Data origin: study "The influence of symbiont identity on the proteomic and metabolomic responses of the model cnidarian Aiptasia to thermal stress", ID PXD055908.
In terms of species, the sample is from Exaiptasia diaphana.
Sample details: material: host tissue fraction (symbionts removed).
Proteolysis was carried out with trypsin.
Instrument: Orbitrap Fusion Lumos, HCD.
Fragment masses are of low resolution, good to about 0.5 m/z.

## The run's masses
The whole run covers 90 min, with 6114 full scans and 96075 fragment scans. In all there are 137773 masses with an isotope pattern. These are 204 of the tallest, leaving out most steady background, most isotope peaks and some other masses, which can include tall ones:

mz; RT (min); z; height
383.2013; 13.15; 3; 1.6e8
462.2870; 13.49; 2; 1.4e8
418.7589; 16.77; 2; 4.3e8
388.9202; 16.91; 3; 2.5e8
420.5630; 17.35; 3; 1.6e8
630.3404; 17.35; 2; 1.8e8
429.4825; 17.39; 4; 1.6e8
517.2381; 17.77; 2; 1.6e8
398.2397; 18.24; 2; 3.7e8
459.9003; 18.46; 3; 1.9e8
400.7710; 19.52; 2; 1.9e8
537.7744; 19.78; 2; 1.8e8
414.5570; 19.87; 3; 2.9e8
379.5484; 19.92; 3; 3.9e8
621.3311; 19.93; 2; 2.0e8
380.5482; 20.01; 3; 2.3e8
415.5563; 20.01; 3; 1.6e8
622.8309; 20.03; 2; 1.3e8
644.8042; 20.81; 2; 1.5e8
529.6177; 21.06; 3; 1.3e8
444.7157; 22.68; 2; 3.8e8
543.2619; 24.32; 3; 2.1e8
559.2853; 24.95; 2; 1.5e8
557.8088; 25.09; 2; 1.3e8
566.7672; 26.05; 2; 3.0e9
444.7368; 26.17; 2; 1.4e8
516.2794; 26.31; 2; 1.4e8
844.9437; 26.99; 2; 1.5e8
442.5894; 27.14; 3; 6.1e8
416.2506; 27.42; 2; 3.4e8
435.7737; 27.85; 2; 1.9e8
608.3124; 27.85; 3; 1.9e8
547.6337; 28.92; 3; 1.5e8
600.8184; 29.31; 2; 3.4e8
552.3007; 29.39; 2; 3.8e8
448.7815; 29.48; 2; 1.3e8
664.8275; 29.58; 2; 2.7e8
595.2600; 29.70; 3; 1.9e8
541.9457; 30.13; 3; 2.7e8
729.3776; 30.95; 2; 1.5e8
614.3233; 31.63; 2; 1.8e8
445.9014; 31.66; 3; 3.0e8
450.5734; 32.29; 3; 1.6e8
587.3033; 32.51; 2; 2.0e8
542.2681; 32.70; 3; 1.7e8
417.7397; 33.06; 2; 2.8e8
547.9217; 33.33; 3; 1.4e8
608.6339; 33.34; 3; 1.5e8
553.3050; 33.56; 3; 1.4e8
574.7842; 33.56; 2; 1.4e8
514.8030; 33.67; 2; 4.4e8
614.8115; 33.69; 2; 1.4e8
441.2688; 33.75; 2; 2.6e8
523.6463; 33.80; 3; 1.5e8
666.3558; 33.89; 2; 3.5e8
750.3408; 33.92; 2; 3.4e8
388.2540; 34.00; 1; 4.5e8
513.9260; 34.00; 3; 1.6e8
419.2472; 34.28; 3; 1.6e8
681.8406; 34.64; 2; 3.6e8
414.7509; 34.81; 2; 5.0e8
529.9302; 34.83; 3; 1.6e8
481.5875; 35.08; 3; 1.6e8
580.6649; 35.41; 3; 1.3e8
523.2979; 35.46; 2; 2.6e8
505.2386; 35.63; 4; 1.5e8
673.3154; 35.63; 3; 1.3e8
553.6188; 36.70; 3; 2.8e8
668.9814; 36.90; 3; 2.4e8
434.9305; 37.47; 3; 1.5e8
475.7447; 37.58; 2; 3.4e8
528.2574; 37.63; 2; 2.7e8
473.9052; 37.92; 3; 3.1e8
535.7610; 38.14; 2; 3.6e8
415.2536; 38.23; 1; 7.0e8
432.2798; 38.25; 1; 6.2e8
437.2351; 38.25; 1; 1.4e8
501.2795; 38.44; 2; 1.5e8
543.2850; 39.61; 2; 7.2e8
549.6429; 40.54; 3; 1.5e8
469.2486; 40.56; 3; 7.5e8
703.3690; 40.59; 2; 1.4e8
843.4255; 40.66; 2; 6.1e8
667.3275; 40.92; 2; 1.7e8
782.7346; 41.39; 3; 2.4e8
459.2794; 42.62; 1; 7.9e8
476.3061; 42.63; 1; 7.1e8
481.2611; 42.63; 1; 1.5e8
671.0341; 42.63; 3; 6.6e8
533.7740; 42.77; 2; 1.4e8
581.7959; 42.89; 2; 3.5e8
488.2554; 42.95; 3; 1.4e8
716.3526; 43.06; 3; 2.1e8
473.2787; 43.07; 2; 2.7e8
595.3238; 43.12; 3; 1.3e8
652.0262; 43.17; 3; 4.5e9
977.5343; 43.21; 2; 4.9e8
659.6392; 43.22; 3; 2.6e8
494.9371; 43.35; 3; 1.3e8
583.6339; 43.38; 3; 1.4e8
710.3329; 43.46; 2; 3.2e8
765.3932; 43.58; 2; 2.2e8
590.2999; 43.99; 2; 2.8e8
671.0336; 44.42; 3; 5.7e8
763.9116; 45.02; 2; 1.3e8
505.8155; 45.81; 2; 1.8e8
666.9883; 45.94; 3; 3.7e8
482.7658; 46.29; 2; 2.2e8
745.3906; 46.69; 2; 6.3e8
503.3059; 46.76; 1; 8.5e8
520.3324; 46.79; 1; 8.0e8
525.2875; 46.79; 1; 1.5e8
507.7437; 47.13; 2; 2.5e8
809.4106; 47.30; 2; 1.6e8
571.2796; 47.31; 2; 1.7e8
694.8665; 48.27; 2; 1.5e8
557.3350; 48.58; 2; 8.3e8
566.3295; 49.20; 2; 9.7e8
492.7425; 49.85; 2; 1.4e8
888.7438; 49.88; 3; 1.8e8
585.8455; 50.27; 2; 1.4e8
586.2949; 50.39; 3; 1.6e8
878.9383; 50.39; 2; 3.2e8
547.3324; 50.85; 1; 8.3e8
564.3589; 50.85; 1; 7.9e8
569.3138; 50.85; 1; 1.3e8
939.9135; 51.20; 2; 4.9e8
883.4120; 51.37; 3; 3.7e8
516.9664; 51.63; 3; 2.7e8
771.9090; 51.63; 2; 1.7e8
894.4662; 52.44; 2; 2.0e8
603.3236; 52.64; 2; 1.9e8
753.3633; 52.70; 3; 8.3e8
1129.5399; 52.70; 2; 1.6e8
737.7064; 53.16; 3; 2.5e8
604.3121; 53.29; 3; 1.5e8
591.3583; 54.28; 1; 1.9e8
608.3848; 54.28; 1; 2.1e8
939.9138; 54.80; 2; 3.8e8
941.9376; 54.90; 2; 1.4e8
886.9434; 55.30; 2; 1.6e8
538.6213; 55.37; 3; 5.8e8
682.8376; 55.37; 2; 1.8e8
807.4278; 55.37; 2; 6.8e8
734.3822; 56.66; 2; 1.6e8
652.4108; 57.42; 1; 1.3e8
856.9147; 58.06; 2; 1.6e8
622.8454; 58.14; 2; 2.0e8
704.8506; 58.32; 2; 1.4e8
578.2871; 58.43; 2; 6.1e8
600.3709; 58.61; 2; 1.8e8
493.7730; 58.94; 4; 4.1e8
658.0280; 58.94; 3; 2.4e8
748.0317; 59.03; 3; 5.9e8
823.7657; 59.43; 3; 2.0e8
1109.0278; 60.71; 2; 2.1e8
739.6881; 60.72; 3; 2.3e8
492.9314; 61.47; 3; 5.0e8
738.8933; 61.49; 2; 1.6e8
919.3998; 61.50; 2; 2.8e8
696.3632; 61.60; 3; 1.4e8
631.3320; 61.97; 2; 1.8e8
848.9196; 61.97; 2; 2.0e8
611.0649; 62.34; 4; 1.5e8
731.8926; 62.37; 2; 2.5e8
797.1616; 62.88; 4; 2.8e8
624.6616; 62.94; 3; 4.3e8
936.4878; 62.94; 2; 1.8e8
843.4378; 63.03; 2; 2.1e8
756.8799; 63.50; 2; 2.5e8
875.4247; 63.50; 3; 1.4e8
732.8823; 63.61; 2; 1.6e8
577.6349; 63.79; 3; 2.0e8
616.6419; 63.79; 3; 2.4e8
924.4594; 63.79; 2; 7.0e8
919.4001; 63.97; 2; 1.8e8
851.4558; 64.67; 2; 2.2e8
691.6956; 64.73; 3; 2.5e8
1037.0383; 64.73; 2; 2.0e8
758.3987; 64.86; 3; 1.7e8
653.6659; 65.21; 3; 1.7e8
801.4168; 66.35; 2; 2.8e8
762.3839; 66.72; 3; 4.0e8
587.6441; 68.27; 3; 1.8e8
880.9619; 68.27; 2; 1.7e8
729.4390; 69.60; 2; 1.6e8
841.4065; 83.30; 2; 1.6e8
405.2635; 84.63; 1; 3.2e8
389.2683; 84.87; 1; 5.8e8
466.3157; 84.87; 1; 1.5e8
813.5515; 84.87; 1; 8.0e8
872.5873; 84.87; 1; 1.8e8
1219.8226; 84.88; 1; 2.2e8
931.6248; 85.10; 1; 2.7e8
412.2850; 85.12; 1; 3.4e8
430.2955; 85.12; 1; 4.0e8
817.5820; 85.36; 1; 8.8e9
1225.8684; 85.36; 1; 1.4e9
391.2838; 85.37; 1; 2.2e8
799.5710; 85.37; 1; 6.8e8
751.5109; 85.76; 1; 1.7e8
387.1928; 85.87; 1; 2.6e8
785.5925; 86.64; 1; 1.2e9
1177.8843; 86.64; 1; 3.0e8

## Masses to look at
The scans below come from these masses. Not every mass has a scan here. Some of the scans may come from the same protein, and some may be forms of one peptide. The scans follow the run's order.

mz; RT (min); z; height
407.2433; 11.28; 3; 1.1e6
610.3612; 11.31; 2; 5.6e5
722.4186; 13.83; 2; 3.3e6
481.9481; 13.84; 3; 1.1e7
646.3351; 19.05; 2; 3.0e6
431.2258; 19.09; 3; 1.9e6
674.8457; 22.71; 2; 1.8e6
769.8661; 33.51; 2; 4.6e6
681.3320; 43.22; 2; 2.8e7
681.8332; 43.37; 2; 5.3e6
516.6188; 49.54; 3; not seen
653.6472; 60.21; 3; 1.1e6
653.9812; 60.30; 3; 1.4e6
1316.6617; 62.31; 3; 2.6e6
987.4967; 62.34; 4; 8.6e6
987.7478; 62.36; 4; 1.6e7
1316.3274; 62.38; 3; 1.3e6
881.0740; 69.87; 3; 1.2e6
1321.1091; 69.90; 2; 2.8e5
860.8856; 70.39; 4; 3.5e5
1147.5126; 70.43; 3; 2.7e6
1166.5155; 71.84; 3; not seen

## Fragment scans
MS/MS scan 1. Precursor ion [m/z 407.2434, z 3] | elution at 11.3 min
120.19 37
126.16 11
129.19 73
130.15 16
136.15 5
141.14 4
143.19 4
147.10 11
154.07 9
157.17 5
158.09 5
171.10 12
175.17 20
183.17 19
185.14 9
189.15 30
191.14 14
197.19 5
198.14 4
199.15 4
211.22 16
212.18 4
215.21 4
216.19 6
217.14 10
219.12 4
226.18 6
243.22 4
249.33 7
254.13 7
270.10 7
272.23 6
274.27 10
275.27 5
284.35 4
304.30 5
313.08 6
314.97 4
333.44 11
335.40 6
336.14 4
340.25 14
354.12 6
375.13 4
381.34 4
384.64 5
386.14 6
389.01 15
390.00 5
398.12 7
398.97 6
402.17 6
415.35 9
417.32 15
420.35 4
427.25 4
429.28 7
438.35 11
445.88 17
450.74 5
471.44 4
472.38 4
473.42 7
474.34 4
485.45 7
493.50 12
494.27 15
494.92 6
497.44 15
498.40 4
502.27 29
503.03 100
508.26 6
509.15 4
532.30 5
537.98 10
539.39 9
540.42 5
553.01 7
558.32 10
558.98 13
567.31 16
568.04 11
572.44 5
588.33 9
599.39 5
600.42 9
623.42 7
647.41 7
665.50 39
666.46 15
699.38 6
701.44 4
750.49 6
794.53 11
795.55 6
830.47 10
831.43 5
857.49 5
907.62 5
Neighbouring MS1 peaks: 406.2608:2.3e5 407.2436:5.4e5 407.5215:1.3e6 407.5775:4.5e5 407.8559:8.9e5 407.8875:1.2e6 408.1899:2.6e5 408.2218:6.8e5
Labelled peaks:
- 175.17: y1 +R
- 272.23: y2 +P
- 497.44: y4 +PK
- 665.50: y6 +PA
- 333.44: y6 2+
- 794.53: y7 +E
- 907.62: y8 +L
- 503.03: y9 2+ +P
- 567.31: y10 2+ +K
- 216.19: b2 +SK
- 498.40: y4 13C
- 666.46: y6 13C
- 795.55: y7 13C
Best match: SKPLEPAPKPR
Conf.: almost certain
Source protein: Tight junction protein ZO-1-like (A0A913X555)

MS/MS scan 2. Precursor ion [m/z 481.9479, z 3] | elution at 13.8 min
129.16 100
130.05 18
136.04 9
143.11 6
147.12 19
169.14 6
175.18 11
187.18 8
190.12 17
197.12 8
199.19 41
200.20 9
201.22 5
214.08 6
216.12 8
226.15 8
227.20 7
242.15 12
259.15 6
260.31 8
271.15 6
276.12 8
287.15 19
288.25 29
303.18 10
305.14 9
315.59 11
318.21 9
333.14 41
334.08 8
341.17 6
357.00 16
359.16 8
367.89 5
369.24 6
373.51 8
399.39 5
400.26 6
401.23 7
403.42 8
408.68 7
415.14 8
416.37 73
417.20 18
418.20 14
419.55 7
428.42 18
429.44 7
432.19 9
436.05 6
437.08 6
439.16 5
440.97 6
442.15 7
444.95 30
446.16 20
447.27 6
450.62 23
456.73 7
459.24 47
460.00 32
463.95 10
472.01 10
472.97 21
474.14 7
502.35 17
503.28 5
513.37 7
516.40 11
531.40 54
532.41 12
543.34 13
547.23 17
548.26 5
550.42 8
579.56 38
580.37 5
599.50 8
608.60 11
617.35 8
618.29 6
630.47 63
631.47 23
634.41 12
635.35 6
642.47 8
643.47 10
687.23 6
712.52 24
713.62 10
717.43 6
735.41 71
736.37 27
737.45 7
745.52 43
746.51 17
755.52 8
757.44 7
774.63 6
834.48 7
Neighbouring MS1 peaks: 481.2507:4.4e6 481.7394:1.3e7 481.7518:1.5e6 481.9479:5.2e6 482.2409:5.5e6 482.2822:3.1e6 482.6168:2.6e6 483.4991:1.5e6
Labelled peaks:
- 147.12: y1 +K
- 459.24: y4 +NVV
- 516.40: y5 +G
- 712.52: y7 +PV
- 357.00: y7 2+
- 502.35: y9 2+ +YK
- 579.56: y11 2+ +PG
- 643.47: y12 2+ +K
- 287.15: b3 +ASK
- 415.14: b8 2+
- 550.42: b11 2+ +VGN
- 129.16: y1-H2O
- 136.04: immonium Y
- 713.62: y7 13C
Best match: ASKPGYKPVGNVVK
Conf.: highly likely
Source protein: Tight junction protein ZO-1-like (A0A913X555)

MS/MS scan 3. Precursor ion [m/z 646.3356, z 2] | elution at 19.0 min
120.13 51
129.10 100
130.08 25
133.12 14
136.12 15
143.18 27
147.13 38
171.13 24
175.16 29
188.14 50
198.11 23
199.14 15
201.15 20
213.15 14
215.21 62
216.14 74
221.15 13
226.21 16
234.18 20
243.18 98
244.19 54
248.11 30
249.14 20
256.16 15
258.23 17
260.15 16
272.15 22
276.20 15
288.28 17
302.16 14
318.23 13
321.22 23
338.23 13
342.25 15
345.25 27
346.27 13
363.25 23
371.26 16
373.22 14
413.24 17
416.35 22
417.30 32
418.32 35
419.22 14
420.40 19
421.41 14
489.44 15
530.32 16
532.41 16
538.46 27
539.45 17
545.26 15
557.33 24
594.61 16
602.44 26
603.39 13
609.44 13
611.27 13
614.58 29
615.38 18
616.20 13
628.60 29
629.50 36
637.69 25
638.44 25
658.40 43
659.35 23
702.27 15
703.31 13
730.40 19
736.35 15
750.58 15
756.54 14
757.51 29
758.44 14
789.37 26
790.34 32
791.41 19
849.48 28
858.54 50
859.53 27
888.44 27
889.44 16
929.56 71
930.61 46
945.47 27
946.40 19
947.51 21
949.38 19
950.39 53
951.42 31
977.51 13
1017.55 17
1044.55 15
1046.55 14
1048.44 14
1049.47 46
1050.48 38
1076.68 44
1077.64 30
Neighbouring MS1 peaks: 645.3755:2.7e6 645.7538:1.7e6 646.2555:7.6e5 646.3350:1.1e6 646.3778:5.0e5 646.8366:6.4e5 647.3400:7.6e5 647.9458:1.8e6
Labelled peaks:
- 147.13: y1 +K
- 234.18: y2 +S
- 321.22: y3 +S
- 420.40: y4 +V
- 557.33: y5 +H
- 658.40: y6 +T
- 757.51: y7 +V
- 858.54: y8 +T
- 929.56: y9 +A
- 1076.68: y10 +F
- 216.14: b2 +NT
- 363.25: b3 +F
- 129.10: y1-H2O
- 198.11: b2-H2O
- 345.25: b3-H2O
- 417.30: b4-NH3
- 188.14: a2
- 120.13: immonium F
- 659.35: y6 13C
- 758.44: y7 13C
- 859.53: y8 13C
- 930.61: y9 13C
- 1077.64: y10 13C
Best match: NTFATVTHVSSK
Conf.: almost certain
Source protein: Tight junction protein ZO-1-like (A0A913X555)

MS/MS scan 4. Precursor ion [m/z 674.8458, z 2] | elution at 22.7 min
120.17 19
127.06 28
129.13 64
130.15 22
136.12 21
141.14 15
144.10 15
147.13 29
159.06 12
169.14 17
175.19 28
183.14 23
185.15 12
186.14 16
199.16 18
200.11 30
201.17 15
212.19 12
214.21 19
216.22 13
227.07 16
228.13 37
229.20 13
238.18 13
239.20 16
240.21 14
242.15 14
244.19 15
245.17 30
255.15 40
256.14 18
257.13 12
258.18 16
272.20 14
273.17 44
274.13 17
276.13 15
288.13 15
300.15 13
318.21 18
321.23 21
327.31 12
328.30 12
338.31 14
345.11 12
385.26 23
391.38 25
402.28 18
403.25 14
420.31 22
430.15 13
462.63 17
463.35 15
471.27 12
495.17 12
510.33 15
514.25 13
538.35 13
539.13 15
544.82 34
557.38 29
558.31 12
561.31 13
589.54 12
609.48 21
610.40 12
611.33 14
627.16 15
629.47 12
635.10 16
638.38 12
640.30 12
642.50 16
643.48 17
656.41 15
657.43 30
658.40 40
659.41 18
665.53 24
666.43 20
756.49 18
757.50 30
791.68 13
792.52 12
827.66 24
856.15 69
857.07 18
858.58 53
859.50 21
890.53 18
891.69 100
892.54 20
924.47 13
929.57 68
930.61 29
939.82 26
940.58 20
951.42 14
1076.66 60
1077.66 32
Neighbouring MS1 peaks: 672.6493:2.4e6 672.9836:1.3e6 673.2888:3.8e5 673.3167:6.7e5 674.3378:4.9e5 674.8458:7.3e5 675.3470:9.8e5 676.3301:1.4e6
Compared with scan 3, the neutral mass is about 57.02 Da heavier. The peaks in common include scan 3's y1, y3, y5, y6, y7, y8, y9 and y10. Shifted by that mass: that scan's b2 to 273.17.
Labelled peaks:
- 147.13: y1 +K
- 321.23: y3 +SS
- 557.38: y5 +HV
- 658.40: y6 +T
- 757.50: y7 +V
- 858.58: y8 +T
- 929.57: y9 +A
- 1076.66: y10 +F
- 589.54: y11 2+ +T
- 273.17: b2 +[Carbamidomethyl]-NT
- 129.13: y1-H2O
- 216.22: y2-H2O
- 255.15: b2-H2O
- 144.10: a1
- 245.17: a2
- 402.28: b3-H2O or y4-H2O
- 420.31: b3 or y4
- 120.17: immonium F
- 558.31: y5 13C
- 659.41: y6 13C
- 859.50: y8 13C
- 930.61: y9 13C
- 1077.66: y10 13C
Best match: [Carbamidomethyl]-NTFATVTHVSSK
Conf.: highly likely
Source protein: Tight junction protein ZO-1-like (A0A913X555)

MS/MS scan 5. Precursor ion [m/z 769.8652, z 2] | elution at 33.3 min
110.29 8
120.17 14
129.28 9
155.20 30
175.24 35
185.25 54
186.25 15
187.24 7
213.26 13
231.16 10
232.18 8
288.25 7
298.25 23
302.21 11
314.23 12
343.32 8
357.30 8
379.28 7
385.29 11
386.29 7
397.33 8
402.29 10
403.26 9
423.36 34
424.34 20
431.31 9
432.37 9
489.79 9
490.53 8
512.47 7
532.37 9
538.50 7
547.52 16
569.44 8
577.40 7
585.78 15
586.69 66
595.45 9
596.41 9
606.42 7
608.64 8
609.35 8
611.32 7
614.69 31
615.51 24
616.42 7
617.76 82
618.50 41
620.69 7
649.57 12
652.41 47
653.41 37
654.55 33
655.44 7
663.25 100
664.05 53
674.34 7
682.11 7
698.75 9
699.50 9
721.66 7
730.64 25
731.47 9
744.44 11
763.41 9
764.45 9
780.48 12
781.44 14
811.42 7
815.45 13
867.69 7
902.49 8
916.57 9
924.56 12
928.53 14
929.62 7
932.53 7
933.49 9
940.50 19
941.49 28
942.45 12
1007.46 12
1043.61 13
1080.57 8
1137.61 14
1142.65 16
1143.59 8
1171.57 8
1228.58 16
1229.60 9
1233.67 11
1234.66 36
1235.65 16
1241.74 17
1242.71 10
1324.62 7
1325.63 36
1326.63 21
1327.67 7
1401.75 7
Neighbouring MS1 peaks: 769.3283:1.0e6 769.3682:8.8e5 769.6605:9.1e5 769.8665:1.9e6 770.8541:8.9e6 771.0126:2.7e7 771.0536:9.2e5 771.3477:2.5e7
Labelled peaks:
- 175.24: y1 +R
- 532.37: y4 +EVE
- 744.44: y6 +PD
- 815.45: y7 +A
- 928.53: y8 +I
- 1043.61: y9 +D
- 1142.65: y10 +V
- 1241.74: y11 +V
- 1401.75: y12 +C[Carbamidomethyl]
- 298.25: b2 +HC[Carbamidomethyl]
- 397.33: b3 +V
- 611.32: b5 +VD
- 1007.46: b9
- 618.50: b11 2+ +EV
- 385.29: y3-H2O
- 379.28: b3-H2O
- 929.62: y8 13C
- 1143.59: y10 13C
- 1242.71: y11 13C
Best match: HC[Carbamidomethyl]VVDIAPDEVER
Conf.: highly likely
Source protein: Tight junction protein ZO-1-like (A0A913X555)

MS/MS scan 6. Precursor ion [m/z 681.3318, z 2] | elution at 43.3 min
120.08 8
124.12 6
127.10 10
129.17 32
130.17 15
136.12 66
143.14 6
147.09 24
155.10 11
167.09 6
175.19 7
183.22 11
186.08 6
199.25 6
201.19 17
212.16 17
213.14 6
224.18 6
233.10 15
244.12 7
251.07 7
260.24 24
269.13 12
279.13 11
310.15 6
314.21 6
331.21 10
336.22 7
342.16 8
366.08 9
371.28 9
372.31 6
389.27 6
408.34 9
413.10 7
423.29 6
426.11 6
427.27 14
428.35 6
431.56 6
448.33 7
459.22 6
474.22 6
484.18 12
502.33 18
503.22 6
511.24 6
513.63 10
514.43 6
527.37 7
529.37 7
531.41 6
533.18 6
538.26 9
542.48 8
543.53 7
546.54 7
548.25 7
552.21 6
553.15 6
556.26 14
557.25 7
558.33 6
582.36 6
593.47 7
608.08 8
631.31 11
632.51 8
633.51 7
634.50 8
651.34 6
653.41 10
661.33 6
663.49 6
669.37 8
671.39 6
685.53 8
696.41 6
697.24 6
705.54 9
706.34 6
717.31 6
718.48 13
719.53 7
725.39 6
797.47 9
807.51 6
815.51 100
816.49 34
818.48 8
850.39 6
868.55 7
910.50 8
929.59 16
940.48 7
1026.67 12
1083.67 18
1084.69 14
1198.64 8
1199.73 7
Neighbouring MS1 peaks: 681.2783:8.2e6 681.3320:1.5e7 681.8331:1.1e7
Labelled peaks:
- 147.09: y1 +K
- 260.24: y2 +L
- 389.27: y3 +E
- 502.33: y4 +L
- 631.31: y5 +E
- 718.48: y6 +S
- 815.51: y7 +P
- 408.34: y7 2+
- 929.59: y8 +N
- 1026.67: y9 +P
- 1083.67: y10 +G
- 1198.64: y11 +D
- 279.13: b2 +YD
- 336.22: b3 +G
- 129.17: y1-H2O
- 371.28: y3-H2O
- 797.47: y7-H2O
- 251.07: a2
- 503.22: y4 13C
- 719.53: y6 13C
- 816.49: y7 13C
- 1084.69: y10 13C
- 1199.73: y11 13C
Best match: YDGPNPSELELK
Conf.: almost certain
Source protein: Tight junction protein ZO-1-like (A0A913X555)

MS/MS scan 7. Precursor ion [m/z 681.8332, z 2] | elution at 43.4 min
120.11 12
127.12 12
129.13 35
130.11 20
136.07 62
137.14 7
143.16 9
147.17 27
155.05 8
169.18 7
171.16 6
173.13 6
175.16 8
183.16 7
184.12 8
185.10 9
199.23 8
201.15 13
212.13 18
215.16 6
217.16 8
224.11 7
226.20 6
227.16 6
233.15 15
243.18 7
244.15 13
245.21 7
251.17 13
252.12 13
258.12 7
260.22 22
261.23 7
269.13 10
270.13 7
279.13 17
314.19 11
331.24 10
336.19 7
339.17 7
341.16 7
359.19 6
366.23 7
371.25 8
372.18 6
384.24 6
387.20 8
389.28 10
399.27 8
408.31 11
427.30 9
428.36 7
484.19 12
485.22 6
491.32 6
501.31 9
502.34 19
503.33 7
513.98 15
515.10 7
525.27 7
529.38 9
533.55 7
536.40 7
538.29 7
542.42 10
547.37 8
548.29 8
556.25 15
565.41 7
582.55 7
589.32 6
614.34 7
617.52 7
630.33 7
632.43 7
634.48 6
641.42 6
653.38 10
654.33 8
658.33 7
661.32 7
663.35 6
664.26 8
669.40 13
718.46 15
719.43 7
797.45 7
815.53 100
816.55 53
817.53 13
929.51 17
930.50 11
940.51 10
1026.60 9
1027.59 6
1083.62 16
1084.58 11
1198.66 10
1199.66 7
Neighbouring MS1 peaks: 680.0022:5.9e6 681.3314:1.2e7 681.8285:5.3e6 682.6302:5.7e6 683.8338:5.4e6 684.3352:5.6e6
Labelled peaks:
- 147.17: y1 +K
- 260.22: y2 +L
- 389.28: y3 +E
- 502.34: y4 +L
- 718.46: y6 +SE
- 815.53: y7 +P
- 408.31: y7 2+
- 929.51: y8 +N
- 1026.60: y9 +P
- 513.98: y9 2+
- 1083.62: y10 +G
- 542.42: y10 2+
- 1198.66: y11 +D
- 279.13: b2 +YD
- 336.19: b3 +G
- 547.37: b5 +PN
- 129.13: y1-H2O
- 243.18: y2-NH3
- 371.25: y3-H2O
- 614.34: y5-NH3
- 797.45: y7-H2O
- 251.17: a2
- 503.33: y4 13C
- 719.43: y6 13C
- 816.55: y7 13C
- 930.50: y8 13C
- 1027.59: y9 13C
- 1084.58: y10 13C
- 1199.66: y11 13C
Best match: YDGPNPSELELK selected as M+1
Conf.: almost certain
Source protein: Tight junction protein ZO-1-like (A0A913X555)

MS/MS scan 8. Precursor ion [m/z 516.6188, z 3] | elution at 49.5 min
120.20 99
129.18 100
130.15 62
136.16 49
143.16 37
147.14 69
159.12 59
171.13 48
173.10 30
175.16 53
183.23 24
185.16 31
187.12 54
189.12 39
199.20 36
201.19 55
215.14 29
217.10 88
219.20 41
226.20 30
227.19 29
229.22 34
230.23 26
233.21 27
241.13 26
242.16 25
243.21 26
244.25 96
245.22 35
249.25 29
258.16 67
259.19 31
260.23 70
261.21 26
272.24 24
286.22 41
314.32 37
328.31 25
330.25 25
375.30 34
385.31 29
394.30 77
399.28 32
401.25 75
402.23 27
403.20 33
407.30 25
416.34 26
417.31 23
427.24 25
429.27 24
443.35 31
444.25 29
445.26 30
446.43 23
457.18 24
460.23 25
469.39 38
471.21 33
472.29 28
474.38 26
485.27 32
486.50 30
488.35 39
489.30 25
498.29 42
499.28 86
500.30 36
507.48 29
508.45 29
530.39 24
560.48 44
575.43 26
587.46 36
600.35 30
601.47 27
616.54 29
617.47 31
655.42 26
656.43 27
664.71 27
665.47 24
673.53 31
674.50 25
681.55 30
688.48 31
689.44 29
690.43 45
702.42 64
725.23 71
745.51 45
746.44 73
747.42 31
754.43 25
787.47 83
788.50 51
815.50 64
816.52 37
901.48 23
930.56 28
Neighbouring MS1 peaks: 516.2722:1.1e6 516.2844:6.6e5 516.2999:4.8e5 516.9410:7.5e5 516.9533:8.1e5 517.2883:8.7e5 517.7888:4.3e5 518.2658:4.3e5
Labelled peaks:
- 175.16: y1 +R
- 416.34: y3 +LQ
- 673.53: y5 +KE
- 901.48: y7 +ID
- 560.48: y9 2+ +FA
- 681.55: y11 2+ +EL
- 725.23: y12 2+ +S
- 187.12: b2 +VS
- 429.27: b4 +EL
- 655.42: y5-H2O
- 656.43: y5-NH3
- 159.12: a2
- 120.20: immonium F
Best match: VSELFAIDKELQR
Conf.: almost certain
Source protein: Tight junction protein ZO-1-like (A0A913X555)

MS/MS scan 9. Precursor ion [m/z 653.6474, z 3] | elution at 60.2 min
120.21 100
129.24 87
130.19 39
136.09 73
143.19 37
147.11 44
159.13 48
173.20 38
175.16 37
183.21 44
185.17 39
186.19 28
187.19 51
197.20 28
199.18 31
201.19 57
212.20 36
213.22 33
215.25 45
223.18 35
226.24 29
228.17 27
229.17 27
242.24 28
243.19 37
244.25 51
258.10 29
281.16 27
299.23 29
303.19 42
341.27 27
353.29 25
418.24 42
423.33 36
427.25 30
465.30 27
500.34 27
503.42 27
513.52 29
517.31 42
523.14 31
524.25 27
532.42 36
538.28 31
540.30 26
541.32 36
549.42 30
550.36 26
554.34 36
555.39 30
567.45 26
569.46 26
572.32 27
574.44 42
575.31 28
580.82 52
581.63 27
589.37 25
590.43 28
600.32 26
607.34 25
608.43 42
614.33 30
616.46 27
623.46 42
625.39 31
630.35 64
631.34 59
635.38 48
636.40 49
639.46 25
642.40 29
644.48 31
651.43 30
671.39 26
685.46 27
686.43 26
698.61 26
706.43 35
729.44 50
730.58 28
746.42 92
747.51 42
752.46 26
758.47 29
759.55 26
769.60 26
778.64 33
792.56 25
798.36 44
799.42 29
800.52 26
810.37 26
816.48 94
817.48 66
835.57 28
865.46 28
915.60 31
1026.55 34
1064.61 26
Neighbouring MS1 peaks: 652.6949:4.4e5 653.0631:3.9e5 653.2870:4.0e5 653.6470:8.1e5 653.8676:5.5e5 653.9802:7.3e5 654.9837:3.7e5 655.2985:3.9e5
Labelled peaks:
- 303.19: y2 +HF
- 418.24: y3 +D
- 517.31: y4 +V
- 630.35: y5 +L
- 729.44: y6 +V
- 816.48: y7 +S
- 915.60: y8 +V
- 778.64: y14 2+
- 244.25: b2 +DK
- 746.42: b6
- 572.32: b10 2+
- 769.60: y14-H2O 2+
- 226.24: b2-H2O
- 120.21: immonium F
- 730.58: y6 13C
- 747.51: b6 13C
Best match: DKC[Carbamidomethyl]QVDPNSVSVLVDHF
Conf.: almost certain
Source protein: Tight junction protein ZO-1-like (A0A913X555)

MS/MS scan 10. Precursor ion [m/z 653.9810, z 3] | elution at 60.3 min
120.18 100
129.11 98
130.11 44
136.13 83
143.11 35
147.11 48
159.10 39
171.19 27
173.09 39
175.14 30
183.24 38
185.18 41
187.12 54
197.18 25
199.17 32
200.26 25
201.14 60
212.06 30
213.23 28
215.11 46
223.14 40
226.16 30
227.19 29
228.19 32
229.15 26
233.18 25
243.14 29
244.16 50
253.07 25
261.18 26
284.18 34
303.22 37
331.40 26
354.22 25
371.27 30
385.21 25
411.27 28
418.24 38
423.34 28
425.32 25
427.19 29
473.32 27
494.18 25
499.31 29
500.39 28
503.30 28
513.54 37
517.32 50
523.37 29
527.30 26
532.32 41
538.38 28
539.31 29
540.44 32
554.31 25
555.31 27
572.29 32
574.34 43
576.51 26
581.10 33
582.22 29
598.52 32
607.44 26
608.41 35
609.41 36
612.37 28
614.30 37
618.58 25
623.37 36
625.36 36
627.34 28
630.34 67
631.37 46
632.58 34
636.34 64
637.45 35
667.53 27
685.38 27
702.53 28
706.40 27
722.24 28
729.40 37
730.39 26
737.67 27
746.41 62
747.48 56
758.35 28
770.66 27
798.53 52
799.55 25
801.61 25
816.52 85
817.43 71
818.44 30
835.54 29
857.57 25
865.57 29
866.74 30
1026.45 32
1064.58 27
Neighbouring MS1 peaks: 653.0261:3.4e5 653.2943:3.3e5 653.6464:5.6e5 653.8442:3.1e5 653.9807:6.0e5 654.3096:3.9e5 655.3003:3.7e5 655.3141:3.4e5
Labelled peaks:
- 303.22: y2 +HF
- 418.24: y3 +D
- 517.32: y4 +V
- 630.34: y5 +L
- 729.40: y6 +V
- 816.52: y7 +S
- 244.16: b2 +DK
- 532.32: b4 +C[Carbamidomethyl]Q
- 746.41: b6 +VD
- 572.29: b10 2+
- 722.24: b13 2+ +SVL
- 499.31: y4-H2O
- 612.37: y5-H2O
- 226.16: b2-H2O
- 120.18: immonium F
Best match: DKC[Carbamidomethyl]QVDPNSVSVLVDHF selected as M+1
Conf.: almost certain
Source protein: Tight junction protein ZO-1-like (A0A913X555)

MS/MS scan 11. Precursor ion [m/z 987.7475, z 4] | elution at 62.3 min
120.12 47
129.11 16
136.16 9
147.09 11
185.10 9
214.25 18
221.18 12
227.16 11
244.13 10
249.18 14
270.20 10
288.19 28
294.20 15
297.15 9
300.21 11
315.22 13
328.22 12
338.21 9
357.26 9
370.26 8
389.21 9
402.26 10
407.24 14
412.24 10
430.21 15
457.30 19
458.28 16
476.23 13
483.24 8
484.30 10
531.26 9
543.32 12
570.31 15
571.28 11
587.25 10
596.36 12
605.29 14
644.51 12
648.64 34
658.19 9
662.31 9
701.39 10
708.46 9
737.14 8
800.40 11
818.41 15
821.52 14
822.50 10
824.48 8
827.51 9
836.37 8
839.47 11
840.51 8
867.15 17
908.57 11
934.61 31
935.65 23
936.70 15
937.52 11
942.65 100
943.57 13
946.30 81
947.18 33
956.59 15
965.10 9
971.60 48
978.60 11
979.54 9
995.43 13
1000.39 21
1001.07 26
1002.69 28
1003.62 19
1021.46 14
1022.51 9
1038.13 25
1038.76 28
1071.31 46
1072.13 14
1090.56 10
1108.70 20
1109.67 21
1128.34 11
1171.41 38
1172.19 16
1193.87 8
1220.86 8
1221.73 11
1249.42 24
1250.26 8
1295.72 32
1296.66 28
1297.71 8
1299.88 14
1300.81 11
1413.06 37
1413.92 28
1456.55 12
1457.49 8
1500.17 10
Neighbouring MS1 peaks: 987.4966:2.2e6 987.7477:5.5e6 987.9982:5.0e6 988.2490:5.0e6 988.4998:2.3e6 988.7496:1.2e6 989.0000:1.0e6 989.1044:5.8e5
Labelled peaks:
- 147.09: y1 +K
- 294.20: y2 +F
- 457.30: y3 +Y
- 570.31: y4 +I
- 827.51: y6 +QE
- 956.59: y7 +E
- 1295.72: y10 +PNK
- 648.64: y10 2+
- 946.30: y16 2+
- 1002.69: y17 2+ +I
- 1071.31: y18 2+ +H
- 1171.41: y20 2+ +SI
- 1220.86: y21 2+ +V
- 1249.42: y22 2+ +G
- 1299.88: y23 2+ +T
- 1413.06: y25 2+ +PE
- 942.65: y25 3+
- 1456.55: y26 2+ +S
- 971.60: y26 3+
- 1038.13: y28 3+ +LS
- 407.24: b4
- 737.14: b8
- 836.37: b9 +V
- 129.11: y1-H2O
- 288.19: b3-H2O
- 389.21: b4-H2O
- 476.23: b5-H2O
- 605.29: b6-H2O
- 662.31: b7-H2O
- 818.41: b9-H2O
- 120.12: immonium F
- 136.16: immonium Y
- 1296.66: y10 13C
Best match: GTFTSEGGVLSSPETGVSIHIPQGAIEPNKEQEIYFK selected as M+1
Conf.: highly likely
Alternative assignments: GTFTSEGGVLSSPETGVSIHIPQGAIEPN[Deamidated]KEQEIYFK - less likely
Source protein: Tight junction protein ZO-1-like (A0A913X555)

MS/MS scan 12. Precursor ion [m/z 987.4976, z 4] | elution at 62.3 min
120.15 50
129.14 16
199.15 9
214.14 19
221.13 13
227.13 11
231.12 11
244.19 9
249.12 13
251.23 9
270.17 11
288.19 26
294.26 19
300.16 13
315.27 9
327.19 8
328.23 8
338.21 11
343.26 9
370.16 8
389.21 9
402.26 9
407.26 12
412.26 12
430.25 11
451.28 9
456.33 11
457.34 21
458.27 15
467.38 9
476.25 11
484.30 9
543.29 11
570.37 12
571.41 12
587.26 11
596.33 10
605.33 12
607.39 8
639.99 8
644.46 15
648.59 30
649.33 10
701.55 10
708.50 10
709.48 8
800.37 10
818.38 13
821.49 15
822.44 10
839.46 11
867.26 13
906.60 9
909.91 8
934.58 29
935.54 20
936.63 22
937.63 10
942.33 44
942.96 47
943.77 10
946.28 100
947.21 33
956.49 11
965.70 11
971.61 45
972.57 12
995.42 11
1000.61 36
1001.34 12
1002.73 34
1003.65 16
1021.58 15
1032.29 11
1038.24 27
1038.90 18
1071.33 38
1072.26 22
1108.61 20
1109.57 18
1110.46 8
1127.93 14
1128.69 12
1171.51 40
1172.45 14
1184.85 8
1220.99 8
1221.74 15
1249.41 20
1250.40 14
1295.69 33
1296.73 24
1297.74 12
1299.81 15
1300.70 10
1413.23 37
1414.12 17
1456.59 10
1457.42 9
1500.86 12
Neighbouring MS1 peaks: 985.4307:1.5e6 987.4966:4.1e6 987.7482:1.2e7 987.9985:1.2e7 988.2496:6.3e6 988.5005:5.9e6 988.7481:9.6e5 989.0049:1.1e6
Labelled peaks:
- 294.26: y2 +FK
- 457.34: y3 +Y
- 570.37: y4 +I
- 956.49: y7 +EQE
- 1295.69: y10 +PNK
- 648.59: y10 2+
- 946.28: y16 2+
- 1002.73: y17 2+ +I
- 1071.33: y18 2+ +H
- 1127.93: y19 2+ +I
- 1171.51: y20 2+ +S
- 1220.99: y21 2+ +V
- 1249.41: y22 2+ +G
- 1299.81: y23 2+ +T
- 942.33: y25 3+ +PE
- 1456.59: y26 2+ +S
- 971.61: y26 3+
- 1000.61: y27 3+ +S
- 407.26: b4
- 129.14: y1-H2O
- 288.19: b3-H2O
- 389.21: b4-H2O
- 476.25: b5-H2O
- 605.33: b6-H2O
- 818.38: b9-H2O
- 120.15: immonium F
- 1296.73: y10 13C
Best match: GTFTSEGGVLSSPETGVSIHIPQGAIEPNKEQEIYFK
Conf.: almost certain
Source protein: Tight junction protein ZO-1-like (A0A913X555)

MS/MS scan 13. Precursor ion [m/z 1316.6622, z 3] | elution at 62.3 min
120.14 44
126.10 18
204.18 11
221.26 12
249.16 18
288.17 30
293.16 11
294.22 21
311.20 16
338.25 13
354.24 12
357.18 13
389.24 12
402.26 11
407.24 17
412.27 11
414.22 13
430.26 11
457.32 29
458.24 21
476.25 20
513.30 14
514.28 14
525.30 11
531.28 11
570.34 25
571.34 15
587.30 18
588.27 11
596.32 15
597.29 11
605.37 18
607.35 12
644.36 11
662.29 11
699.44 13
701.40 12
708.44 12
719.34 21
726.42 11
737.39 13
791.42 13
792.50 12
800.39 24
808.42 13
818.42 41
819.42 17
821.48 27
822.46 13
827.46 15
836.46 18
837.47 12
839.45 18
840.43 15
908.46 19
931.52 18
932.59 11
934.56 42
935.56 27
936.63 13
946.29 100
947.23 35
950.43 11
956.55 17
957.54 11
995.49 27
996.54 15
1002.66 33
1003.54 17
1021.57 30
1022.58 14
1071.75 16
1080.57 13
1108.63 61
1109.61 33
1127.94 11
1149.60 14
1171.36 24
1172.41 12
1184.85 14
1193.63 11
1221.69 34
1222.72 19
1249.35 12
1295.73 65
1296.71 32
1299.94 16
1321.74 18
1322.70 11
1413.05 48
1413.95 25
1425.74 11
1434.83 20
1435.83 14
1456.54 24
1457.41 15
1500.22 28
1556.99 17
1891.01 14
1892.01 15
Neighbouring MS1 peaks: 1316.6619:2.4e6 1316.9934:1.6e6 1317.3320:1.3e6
Labelled peaks:
- 294.22: y2 +FK
- 457.32: y3 +Y
- 570.34: y4 +I
- 699.44: y5 +E
- 827.46: y6 +Q
- 414.22: y6 2+
- 956.55: y7 +E
- 1295.73: y10 +PNK
- 1891.01: y16
- 946.29: y16 2+
- 1002.66: y17 2+ +I
- 1127.94: y19 2+ +IH
- 1171.36: y20 2+ +S
- 1249.35: y22 2+ +GV
- 1299.94: y23 2+ +T
- 1413.05: y25 2+ +PE
- 1456.54: y26 2+ +S
- 1500.22: y27 2+ +S
- 407.24: b4
- 737.39: b8
- 836.46: b9 +V
- 288.17: b3-H2O
- 389.24: b4-H2O
- 476.25: b5-H2O
- 605.37: b6-H2O
- 662.29: b7-H2O
- 719.34: b8-H2O
- 818.42: b9-H2O
- 931.52: b10-H2O
- 120.14: immonium F
- 819.42: b9-H2O 13C
- 837.47: b9 13C
- 932.59: b10-H2O 13C
- 957.54: y7 13C
- 1296.71: y10 13C
- 1892.01: y16 13C
Best match: GTFTSEGGVLSSPETGVSIHIPQGAIEPNKEQEIYFK selected as M+1
Conf.: about even
Alternative assignments: GTFTSEGGVLSSPETGVSIHIPQGAIEPN[Deamidated]KEQEIYFK - less likely; GTFTSEGGVLSSPETGVSIHIPQ[Deamidated]GAIEPNKEQEIYFK - less likely
Source protein: Tight junction protein ZO-1-like (A0A913X555)

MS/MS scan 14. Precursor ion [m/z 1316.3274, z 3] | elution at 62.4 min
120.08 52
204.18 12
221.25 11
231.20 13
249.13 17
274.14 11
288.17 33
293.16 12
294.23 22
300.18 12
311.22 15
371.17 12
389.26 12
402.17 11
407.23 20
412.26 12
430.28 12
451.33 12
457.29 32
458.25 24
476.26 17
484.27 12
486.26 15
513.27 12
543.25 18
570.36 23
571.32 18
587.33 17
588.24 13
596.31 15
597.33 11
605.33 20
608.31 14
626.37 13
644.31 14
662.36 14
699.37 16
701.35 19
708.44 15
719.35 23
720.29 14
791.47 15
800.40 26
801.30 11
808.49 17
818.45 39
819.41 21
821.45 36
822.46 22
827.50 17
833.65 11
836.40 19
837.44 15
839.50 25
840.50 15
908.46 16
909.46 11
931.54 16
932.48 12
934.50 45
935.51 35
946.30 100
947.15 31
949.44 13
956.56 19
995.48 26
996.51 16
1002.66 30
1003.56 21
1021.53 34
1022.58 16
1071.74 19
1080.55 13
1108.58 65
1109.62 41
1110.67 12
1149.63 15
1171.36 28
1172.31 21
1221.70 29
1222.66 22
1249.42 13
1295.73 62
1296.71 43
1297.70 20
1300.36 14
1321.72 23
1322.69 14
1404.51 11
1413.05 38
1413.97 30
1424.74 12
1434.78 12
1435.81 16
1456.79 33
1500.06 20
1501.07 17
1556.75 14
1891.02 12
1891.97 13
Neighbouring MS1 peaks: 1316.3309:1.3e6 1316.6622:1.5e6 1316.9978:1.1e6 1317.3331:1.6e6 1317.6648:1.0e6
The same neutral mass as scan 12, in a different charge state and at about the same time. The peaks in common include that scan's y3, y4, y7, y10, y16 2+, y17 2+, y20 2+ and y22 2+.
Labelled peaks:
- 294.23: y2 +FK
- 457.29: y3 +Y
- 570.36: y4 +I
- 699.37: y5 +E
- 827.50: y6 +Q
- 956.56: y7 +E
- 1295.73: y10 +PNK
- 1424.74: y11 +E
- 1891.02: y16
- 946.30: y16 2+
- 1002.66: y17 2+ +I
- 1171.36: y20 2+ +SIH
- 1249.42: y22 2+ +GV
- 1413.05: y25 2+ +PET
- 1500.06: y27 2+ +SS
- 1556.75: y28 2+ +L
- 407.23: b4
- 836.40: b9
- 949.44: b10 +L
- 288.17: b3-H2O
- 389.26: b4-H2O
- 476.26: b5-H2O
- 605.33: b6-H2O
- 662.36: b7-H2O
- 719.35: b8-H2O
- 818.45: b9-H2O
- 931.54: b10-H2O
- 120.08: immonium F
- 819.41: b9-H2O 13C
- 932.48: b10-H2O 13C
- 1296.71: y10 13C
- 1891.97: y16 13C
Best match: GTFTSEGGVLSSPETGVSIHIPQGAIEPNKEQEIYFK
Conf.: almost certain
Source protein: Tight junction protein ZO-1-like (A0A913X555)

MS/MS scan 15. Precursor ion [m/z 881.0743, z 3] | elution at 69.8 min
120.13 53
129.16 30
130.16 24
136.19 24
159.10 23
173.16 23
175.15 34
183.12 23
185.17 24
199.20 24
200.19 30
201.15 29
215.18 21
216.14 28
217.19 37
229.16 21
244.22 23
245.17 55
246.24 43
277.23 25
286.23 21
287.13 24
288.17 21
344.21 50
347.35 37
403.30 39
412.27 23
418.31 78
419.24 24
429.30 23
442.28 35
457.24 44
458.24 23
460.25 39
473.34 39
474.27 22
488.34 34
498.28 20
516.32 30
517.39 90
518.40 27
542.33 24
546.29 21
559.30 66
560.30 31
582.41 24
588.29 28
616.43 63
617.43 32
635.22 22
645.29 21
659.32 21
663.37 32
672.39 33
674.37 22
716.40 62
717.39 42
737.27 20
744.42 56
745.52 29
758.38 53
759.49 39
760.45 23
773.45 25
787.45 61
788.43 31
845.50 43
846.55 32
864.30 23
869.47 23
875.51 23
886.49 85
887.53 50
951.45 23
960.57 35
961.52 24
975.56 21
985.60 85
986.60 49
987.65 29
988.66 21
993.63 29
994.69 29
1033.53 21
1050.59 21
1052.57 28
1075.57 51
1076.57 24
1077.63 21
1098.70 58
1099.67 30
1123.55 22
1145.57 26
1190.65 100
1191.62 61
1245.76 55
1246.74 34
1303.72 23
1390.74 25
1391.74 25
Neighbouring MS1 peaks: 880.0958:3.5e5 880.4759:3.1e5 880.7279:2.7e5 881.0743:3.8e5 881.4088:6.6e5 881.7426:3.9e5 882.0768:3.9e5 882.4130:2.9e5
Labelled peaks:
- 175.15: y1 +R
- 246.24: y2 +A
- 347.35: y3 +T
- 418.31: y4 +A
- 517.39: y5 +V
- 616.43: y6 +V
- 744.42: y7 +Q
- 845.50: y8 +T
- 960.57: y9 +D
- 1075.57: y10 +D
- 1190.65: y11 +D
- 1303.72: y12 +L
- 1390.74: y13 +S
- 985.60: y18 2+
- 245.17: b2 +DE
- 460.25: b4 +SQ
- 559.30: b5 +V
- 672.39: b6 +I
- 773.45: b7 +T
- 975.56: b9 +SD
- 229.16: y2-NH3
- 217.19: a2
- 120.13: immonium F
- 419.24: y4 13C
- 518.40: y5 13C
- 560.30: b5 13C
- 617.43: y6 13C
- 745.52: y7 13C
- 961.52: y9 13C
- 1076.57: y10 13C
- 1191.62: y11 13C
- 1391.74: y13 13C
Best match: DESQVITSDFESLDDDTQVVATAR
Conf.: almost certain
Source protein: Tight junction protein ZO-1-like (A0A913X555)

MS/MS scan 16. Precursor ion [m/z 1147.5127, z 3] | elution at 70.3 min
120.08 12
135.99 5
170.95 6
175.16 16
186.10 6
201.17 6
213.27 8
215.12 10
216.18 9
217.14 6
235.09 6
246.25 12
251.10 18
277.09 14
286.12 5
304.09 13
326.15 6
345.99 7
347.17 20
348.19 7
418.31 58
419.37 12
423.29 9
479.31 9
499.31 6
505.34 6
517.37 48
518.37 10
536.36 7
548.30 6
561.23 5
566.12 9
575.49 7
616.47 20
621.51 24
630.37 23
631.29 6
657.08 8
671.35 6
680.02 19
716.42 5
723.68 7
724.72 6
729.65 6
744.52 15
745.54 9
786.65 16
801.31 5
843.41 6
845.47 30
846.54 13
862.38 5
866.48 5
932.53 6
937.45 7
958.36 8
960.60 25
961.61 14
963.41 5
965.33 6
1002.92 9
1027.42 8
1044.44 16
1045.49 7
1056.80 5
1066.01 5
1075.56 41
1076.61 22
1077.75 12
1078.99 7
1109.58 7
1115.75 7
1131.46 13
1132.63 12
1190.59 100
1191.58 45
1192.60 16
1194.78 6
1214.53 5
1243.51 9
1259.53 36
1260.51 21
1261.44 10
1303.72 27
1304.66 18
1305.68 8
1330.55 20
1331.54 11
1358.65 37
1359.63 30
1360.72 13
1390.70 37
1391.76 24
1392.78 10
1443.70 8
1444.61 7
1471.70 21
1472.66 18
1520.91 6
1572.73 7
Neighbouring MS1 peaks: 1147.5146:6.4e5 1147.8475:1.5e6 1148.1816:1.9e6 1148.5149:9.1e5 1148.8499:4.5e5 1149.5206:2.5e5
Relative to scan 15, this peptide measures about 799.32 Da heavier. The peaks in common include that scan's y6, y7, y8, y9, y10, y11, y12 and y13. Moved by the same mass: that scan's b2 to 1044.44 (b8 here), b4 to 1259.53 (b10 here), b5 to 1358.65 (b11 here), b6 to 1471.70 (b12 here), b7 to 1572.73 (b13 here).
Labelled peaks:
- 175.16: y1 +R
- 246.25: y2 +A
- 347.17: y3 +T
- 418.31: y4 +A
- 517.37: y5 +V
- 616.47: y6 +V
- 744.52: y7 +Q
- 845.47: y8 +T
- 423.29: y8 2+
- 960.60: y9 +D
- 1075.56: y10 +D
- 1190.59: y11 +D
- 1303.72: y12 +L
- 1390.70: y13 +S
- 1044.44: b8
- 1131.46: b9 +S
- 1259.53: b10 +Q
- 630.37: b10 2+
- 1358.65: b11 +V
- 680.02: b11 2+
- 1471.70: b12 +I
- 1572.73: b13 +T
- 499.31: y5-H2O
- 1027.42: b8-NH3
- 251.10: a2
- 1443.70: a12
- 120.08: immonium F
- 135.99: immonium Y
- 419.37: y4 13C
- 518.37: y5 13C
- 745.54: y7 13C
- 846.54: y8 13C
- 1045.49: b8 13C
- 1076.61: y10 13C
- 1132.63: b9 13C
- 1191.58: y11 13C
- 1260.51: b10 13C
- 1304.66: y12 13C
- 1359.63: b11 13C
- 1391.76: y13 13C
- 1472.66: b12 13C
Best match: DYDSYRDESQVITSDFESLDDDTQVVATAR
Conf.: almost certain
Source protein: Tight junction protein ZO-1-like (A0A913X555)

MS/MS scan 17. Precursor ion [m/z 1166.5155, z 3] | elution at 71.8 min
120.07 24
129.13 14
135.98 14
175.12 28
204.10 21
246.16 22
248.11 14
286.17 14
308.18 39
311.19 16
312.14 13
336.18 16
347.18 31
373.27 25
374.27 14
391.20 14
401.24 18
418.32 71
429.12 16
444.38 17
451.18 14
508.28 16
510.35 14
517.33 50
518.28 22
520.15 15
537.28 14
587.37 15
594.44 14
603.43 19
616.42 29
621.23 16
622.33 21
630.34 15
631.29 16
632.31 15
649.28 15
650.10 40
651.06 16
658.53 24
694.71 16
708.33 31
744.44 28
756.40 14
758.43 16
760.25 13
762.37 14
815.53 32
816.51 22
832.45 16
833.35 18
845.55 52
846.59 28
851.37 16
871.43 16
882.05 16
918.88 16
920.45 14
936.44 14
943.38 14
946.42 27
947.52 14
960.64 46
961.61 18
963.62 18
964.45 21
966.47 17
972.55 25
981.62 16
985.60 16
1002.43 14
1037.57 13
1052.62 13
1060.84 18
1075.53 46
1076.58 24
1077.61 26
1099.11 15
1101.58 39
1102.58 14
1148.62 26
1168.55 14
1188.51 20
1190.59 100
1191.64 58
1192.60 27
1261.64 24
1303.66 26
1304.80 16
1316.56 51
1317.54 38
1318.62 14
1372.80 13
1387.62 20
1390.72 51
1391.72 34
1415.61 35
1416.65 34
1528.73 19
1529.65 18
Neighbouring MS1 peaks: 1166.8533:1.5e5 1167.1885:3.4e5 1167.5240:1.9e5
Labelled peaks:
- 175.12: y1 +R
- 246.16: y2 +A
- 347.18: y3 +T
- 418.32: y4 +A
- 517.33: y5 +V
- 616.42: y6 +V
- 744.44: y7 +Q
- 845.55: y8 +T
- 960.64: y9 +D
- 1075.53: y10 +D
- 1190.59: y11 +D
- 1303.66: y12 +L
- 1390.72: y13 +S
- 985.60: y18 2+
- 336.18: b2 +[Carbamidomethyl]-DY
- 451.18: b3 +D
- 972.55: b7
- 1101.58: b8 +E
- 1188.51: b9 +S
- 1316.56: b10 +Q
- 1415.61: b11 +V
- 708.33: b11 2+
- 1528.73: b12 +I
- 815.53: b13 2+ +T
- 401.24: y4-NH3
- 308.18: a2
- 1387.62: a11
- 120.07: immonium F
- 135.98: immonium Y
- 518.28: y5 13C
- 846.59: y8 13C
- 961.61: y9 13C
- 1076.58: y10 13C
- 1102.58: b8 13C
- 1191.64: y11 13C
- 1304.80: y12 13C
- 1317.54: b10 13C
- 1391.72: y13 13C
- 1416.65: b11 13C
- 1529.65: b12 13C
Best match: [Carbamidomethyl]-DYDSYRDESQVITSDFESLDDDTQVVATAR
Conf.: about even
Alternative assignments: D[Carbamidomethyl]YDSYRDESQVITSDFESLDDDTQVVATAR - less likely
Source protein: Tight junction protein ZO-1-like (A0A913X555), if the peptide is right

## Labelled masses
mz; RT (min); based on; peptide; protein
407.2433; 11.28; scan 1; SKPLEPAPKPR; Tight junction protein ZO-1-like (A0A913X555)
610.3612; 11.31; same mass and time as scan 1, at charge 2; SKPLEPAPKPR; Tight junction protein ZO-1-like (A0A913X555)
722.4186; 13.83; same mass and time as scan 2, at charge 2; ASKPGYKPVGNVVK; Tight junction protein ZO-1-like (A0A913X555)
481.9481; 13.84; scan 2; ASKPGYKPVGNVVK; Tight junction protein ZO-1-like (A0A913X555)
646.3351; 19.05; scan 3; NTFATVTHVSSK; Tight junction protein ZO-1-like (A0A913X555)
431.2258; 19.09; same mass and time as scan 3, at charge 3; NTFATVTHVSSK; Tight junction protein ZO-1-like (A0A913X555)
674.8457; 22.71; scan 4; [Carbamidomethyl]-NTFATVTHVSSK; Tight junction protein ZO-1-like (A0A913X555)
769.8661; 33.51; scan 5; HC[Carbamidomethyl]VVDIAPDEVER; Tight junction protein ZO-1-like (A0A913X555)
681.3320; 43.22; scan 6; YDGPNPSELELK; Tight junction protein ZO-1-like (A0A913X555)
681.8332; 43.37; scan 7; YDGPNPSELELK selected as M+1; Tight junction protein ZO-1-like (A0A913X555)
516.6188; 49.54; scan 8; VSELFAIDKELQR; Tight junction protein ZO-1-like (A0A913X555)
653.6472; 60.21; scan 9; DKC[Carbamidomethyl]QVDPNSVSVLVDHF; Tight junction protein ZO-1-like (A0A913X555)
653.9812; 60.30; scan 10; DKC[Carbamidomethyl]QVDPNSVSVLVDHF selected as M+1; Tight junction protein ZO-1-like (A0A913X555)
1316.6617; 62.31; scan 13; GTFTSEGGVLSSPETGVSIHIPQGAIEPNKEQEIYFK selected as M+1 (uncertain); Tight junction protein ZO-1-like (A0A913X555)
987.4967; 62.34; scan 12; GTFTSEGGVLSSPETGVSIHIPQGAIEPNKEQEIYFK; Tight junction protein ZO-1-like (A0A913X555)
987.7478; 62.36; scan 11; GTFTSEGGVLSSPETGVSIHIPQGAIEPNKEQEIYFK selected as M+1; Tight junction protein ZO-1-like (A0A913X555)
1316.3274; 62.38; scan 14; GTFTSEGGVLSSPETGVSIHIPQGAIEPNKEQEIYFK; Tight junction protein ZO-1-like (A0A913X555)
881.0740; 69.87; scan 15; DESQVITSDFESLDDDTQVVATAR; Tight junction protein ZO-1-like (A0A913X555)
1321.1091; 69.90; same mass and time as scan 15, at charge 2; DESQVITSDFESLDDDTQVVATAR; Tight junction protein ZO-1-like (A0A913X555)
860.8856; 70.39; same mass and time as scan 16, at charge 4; DYDSYRDESQVITSDFESLDDDTQVVATAR; Tight junction protein ZO-1-like (A0A913X555)
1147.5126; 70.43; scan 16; DYDSYRDESQVITSDFESLDDDTQVVATAR; Tight junction protein ZO-1-like (A0A913X555)
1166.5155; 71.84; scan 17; [Carbamidomethyl]-DYDSYRDESQVITSDFESLDDDTQVVATAR (only a guess); Tight junction protein ZO-1-like (A0A913X555), if the peptide is right

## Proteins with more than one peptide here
- Scans 1, 2, 3, 4, 5, 6, 7, 8, 9, 10, 11, 12, 13, 14, 15 and 16: 10 peptides of Tight junction protein ZO-1-like (A0A913X555). These scans cover residues 972-984, 1225-1238, 1291-1302, 1329-1341, 1381-1391, 1421-1432, 1545-1611 and 1692-1708 of its 1708 residues. Scan 17 may belong here too.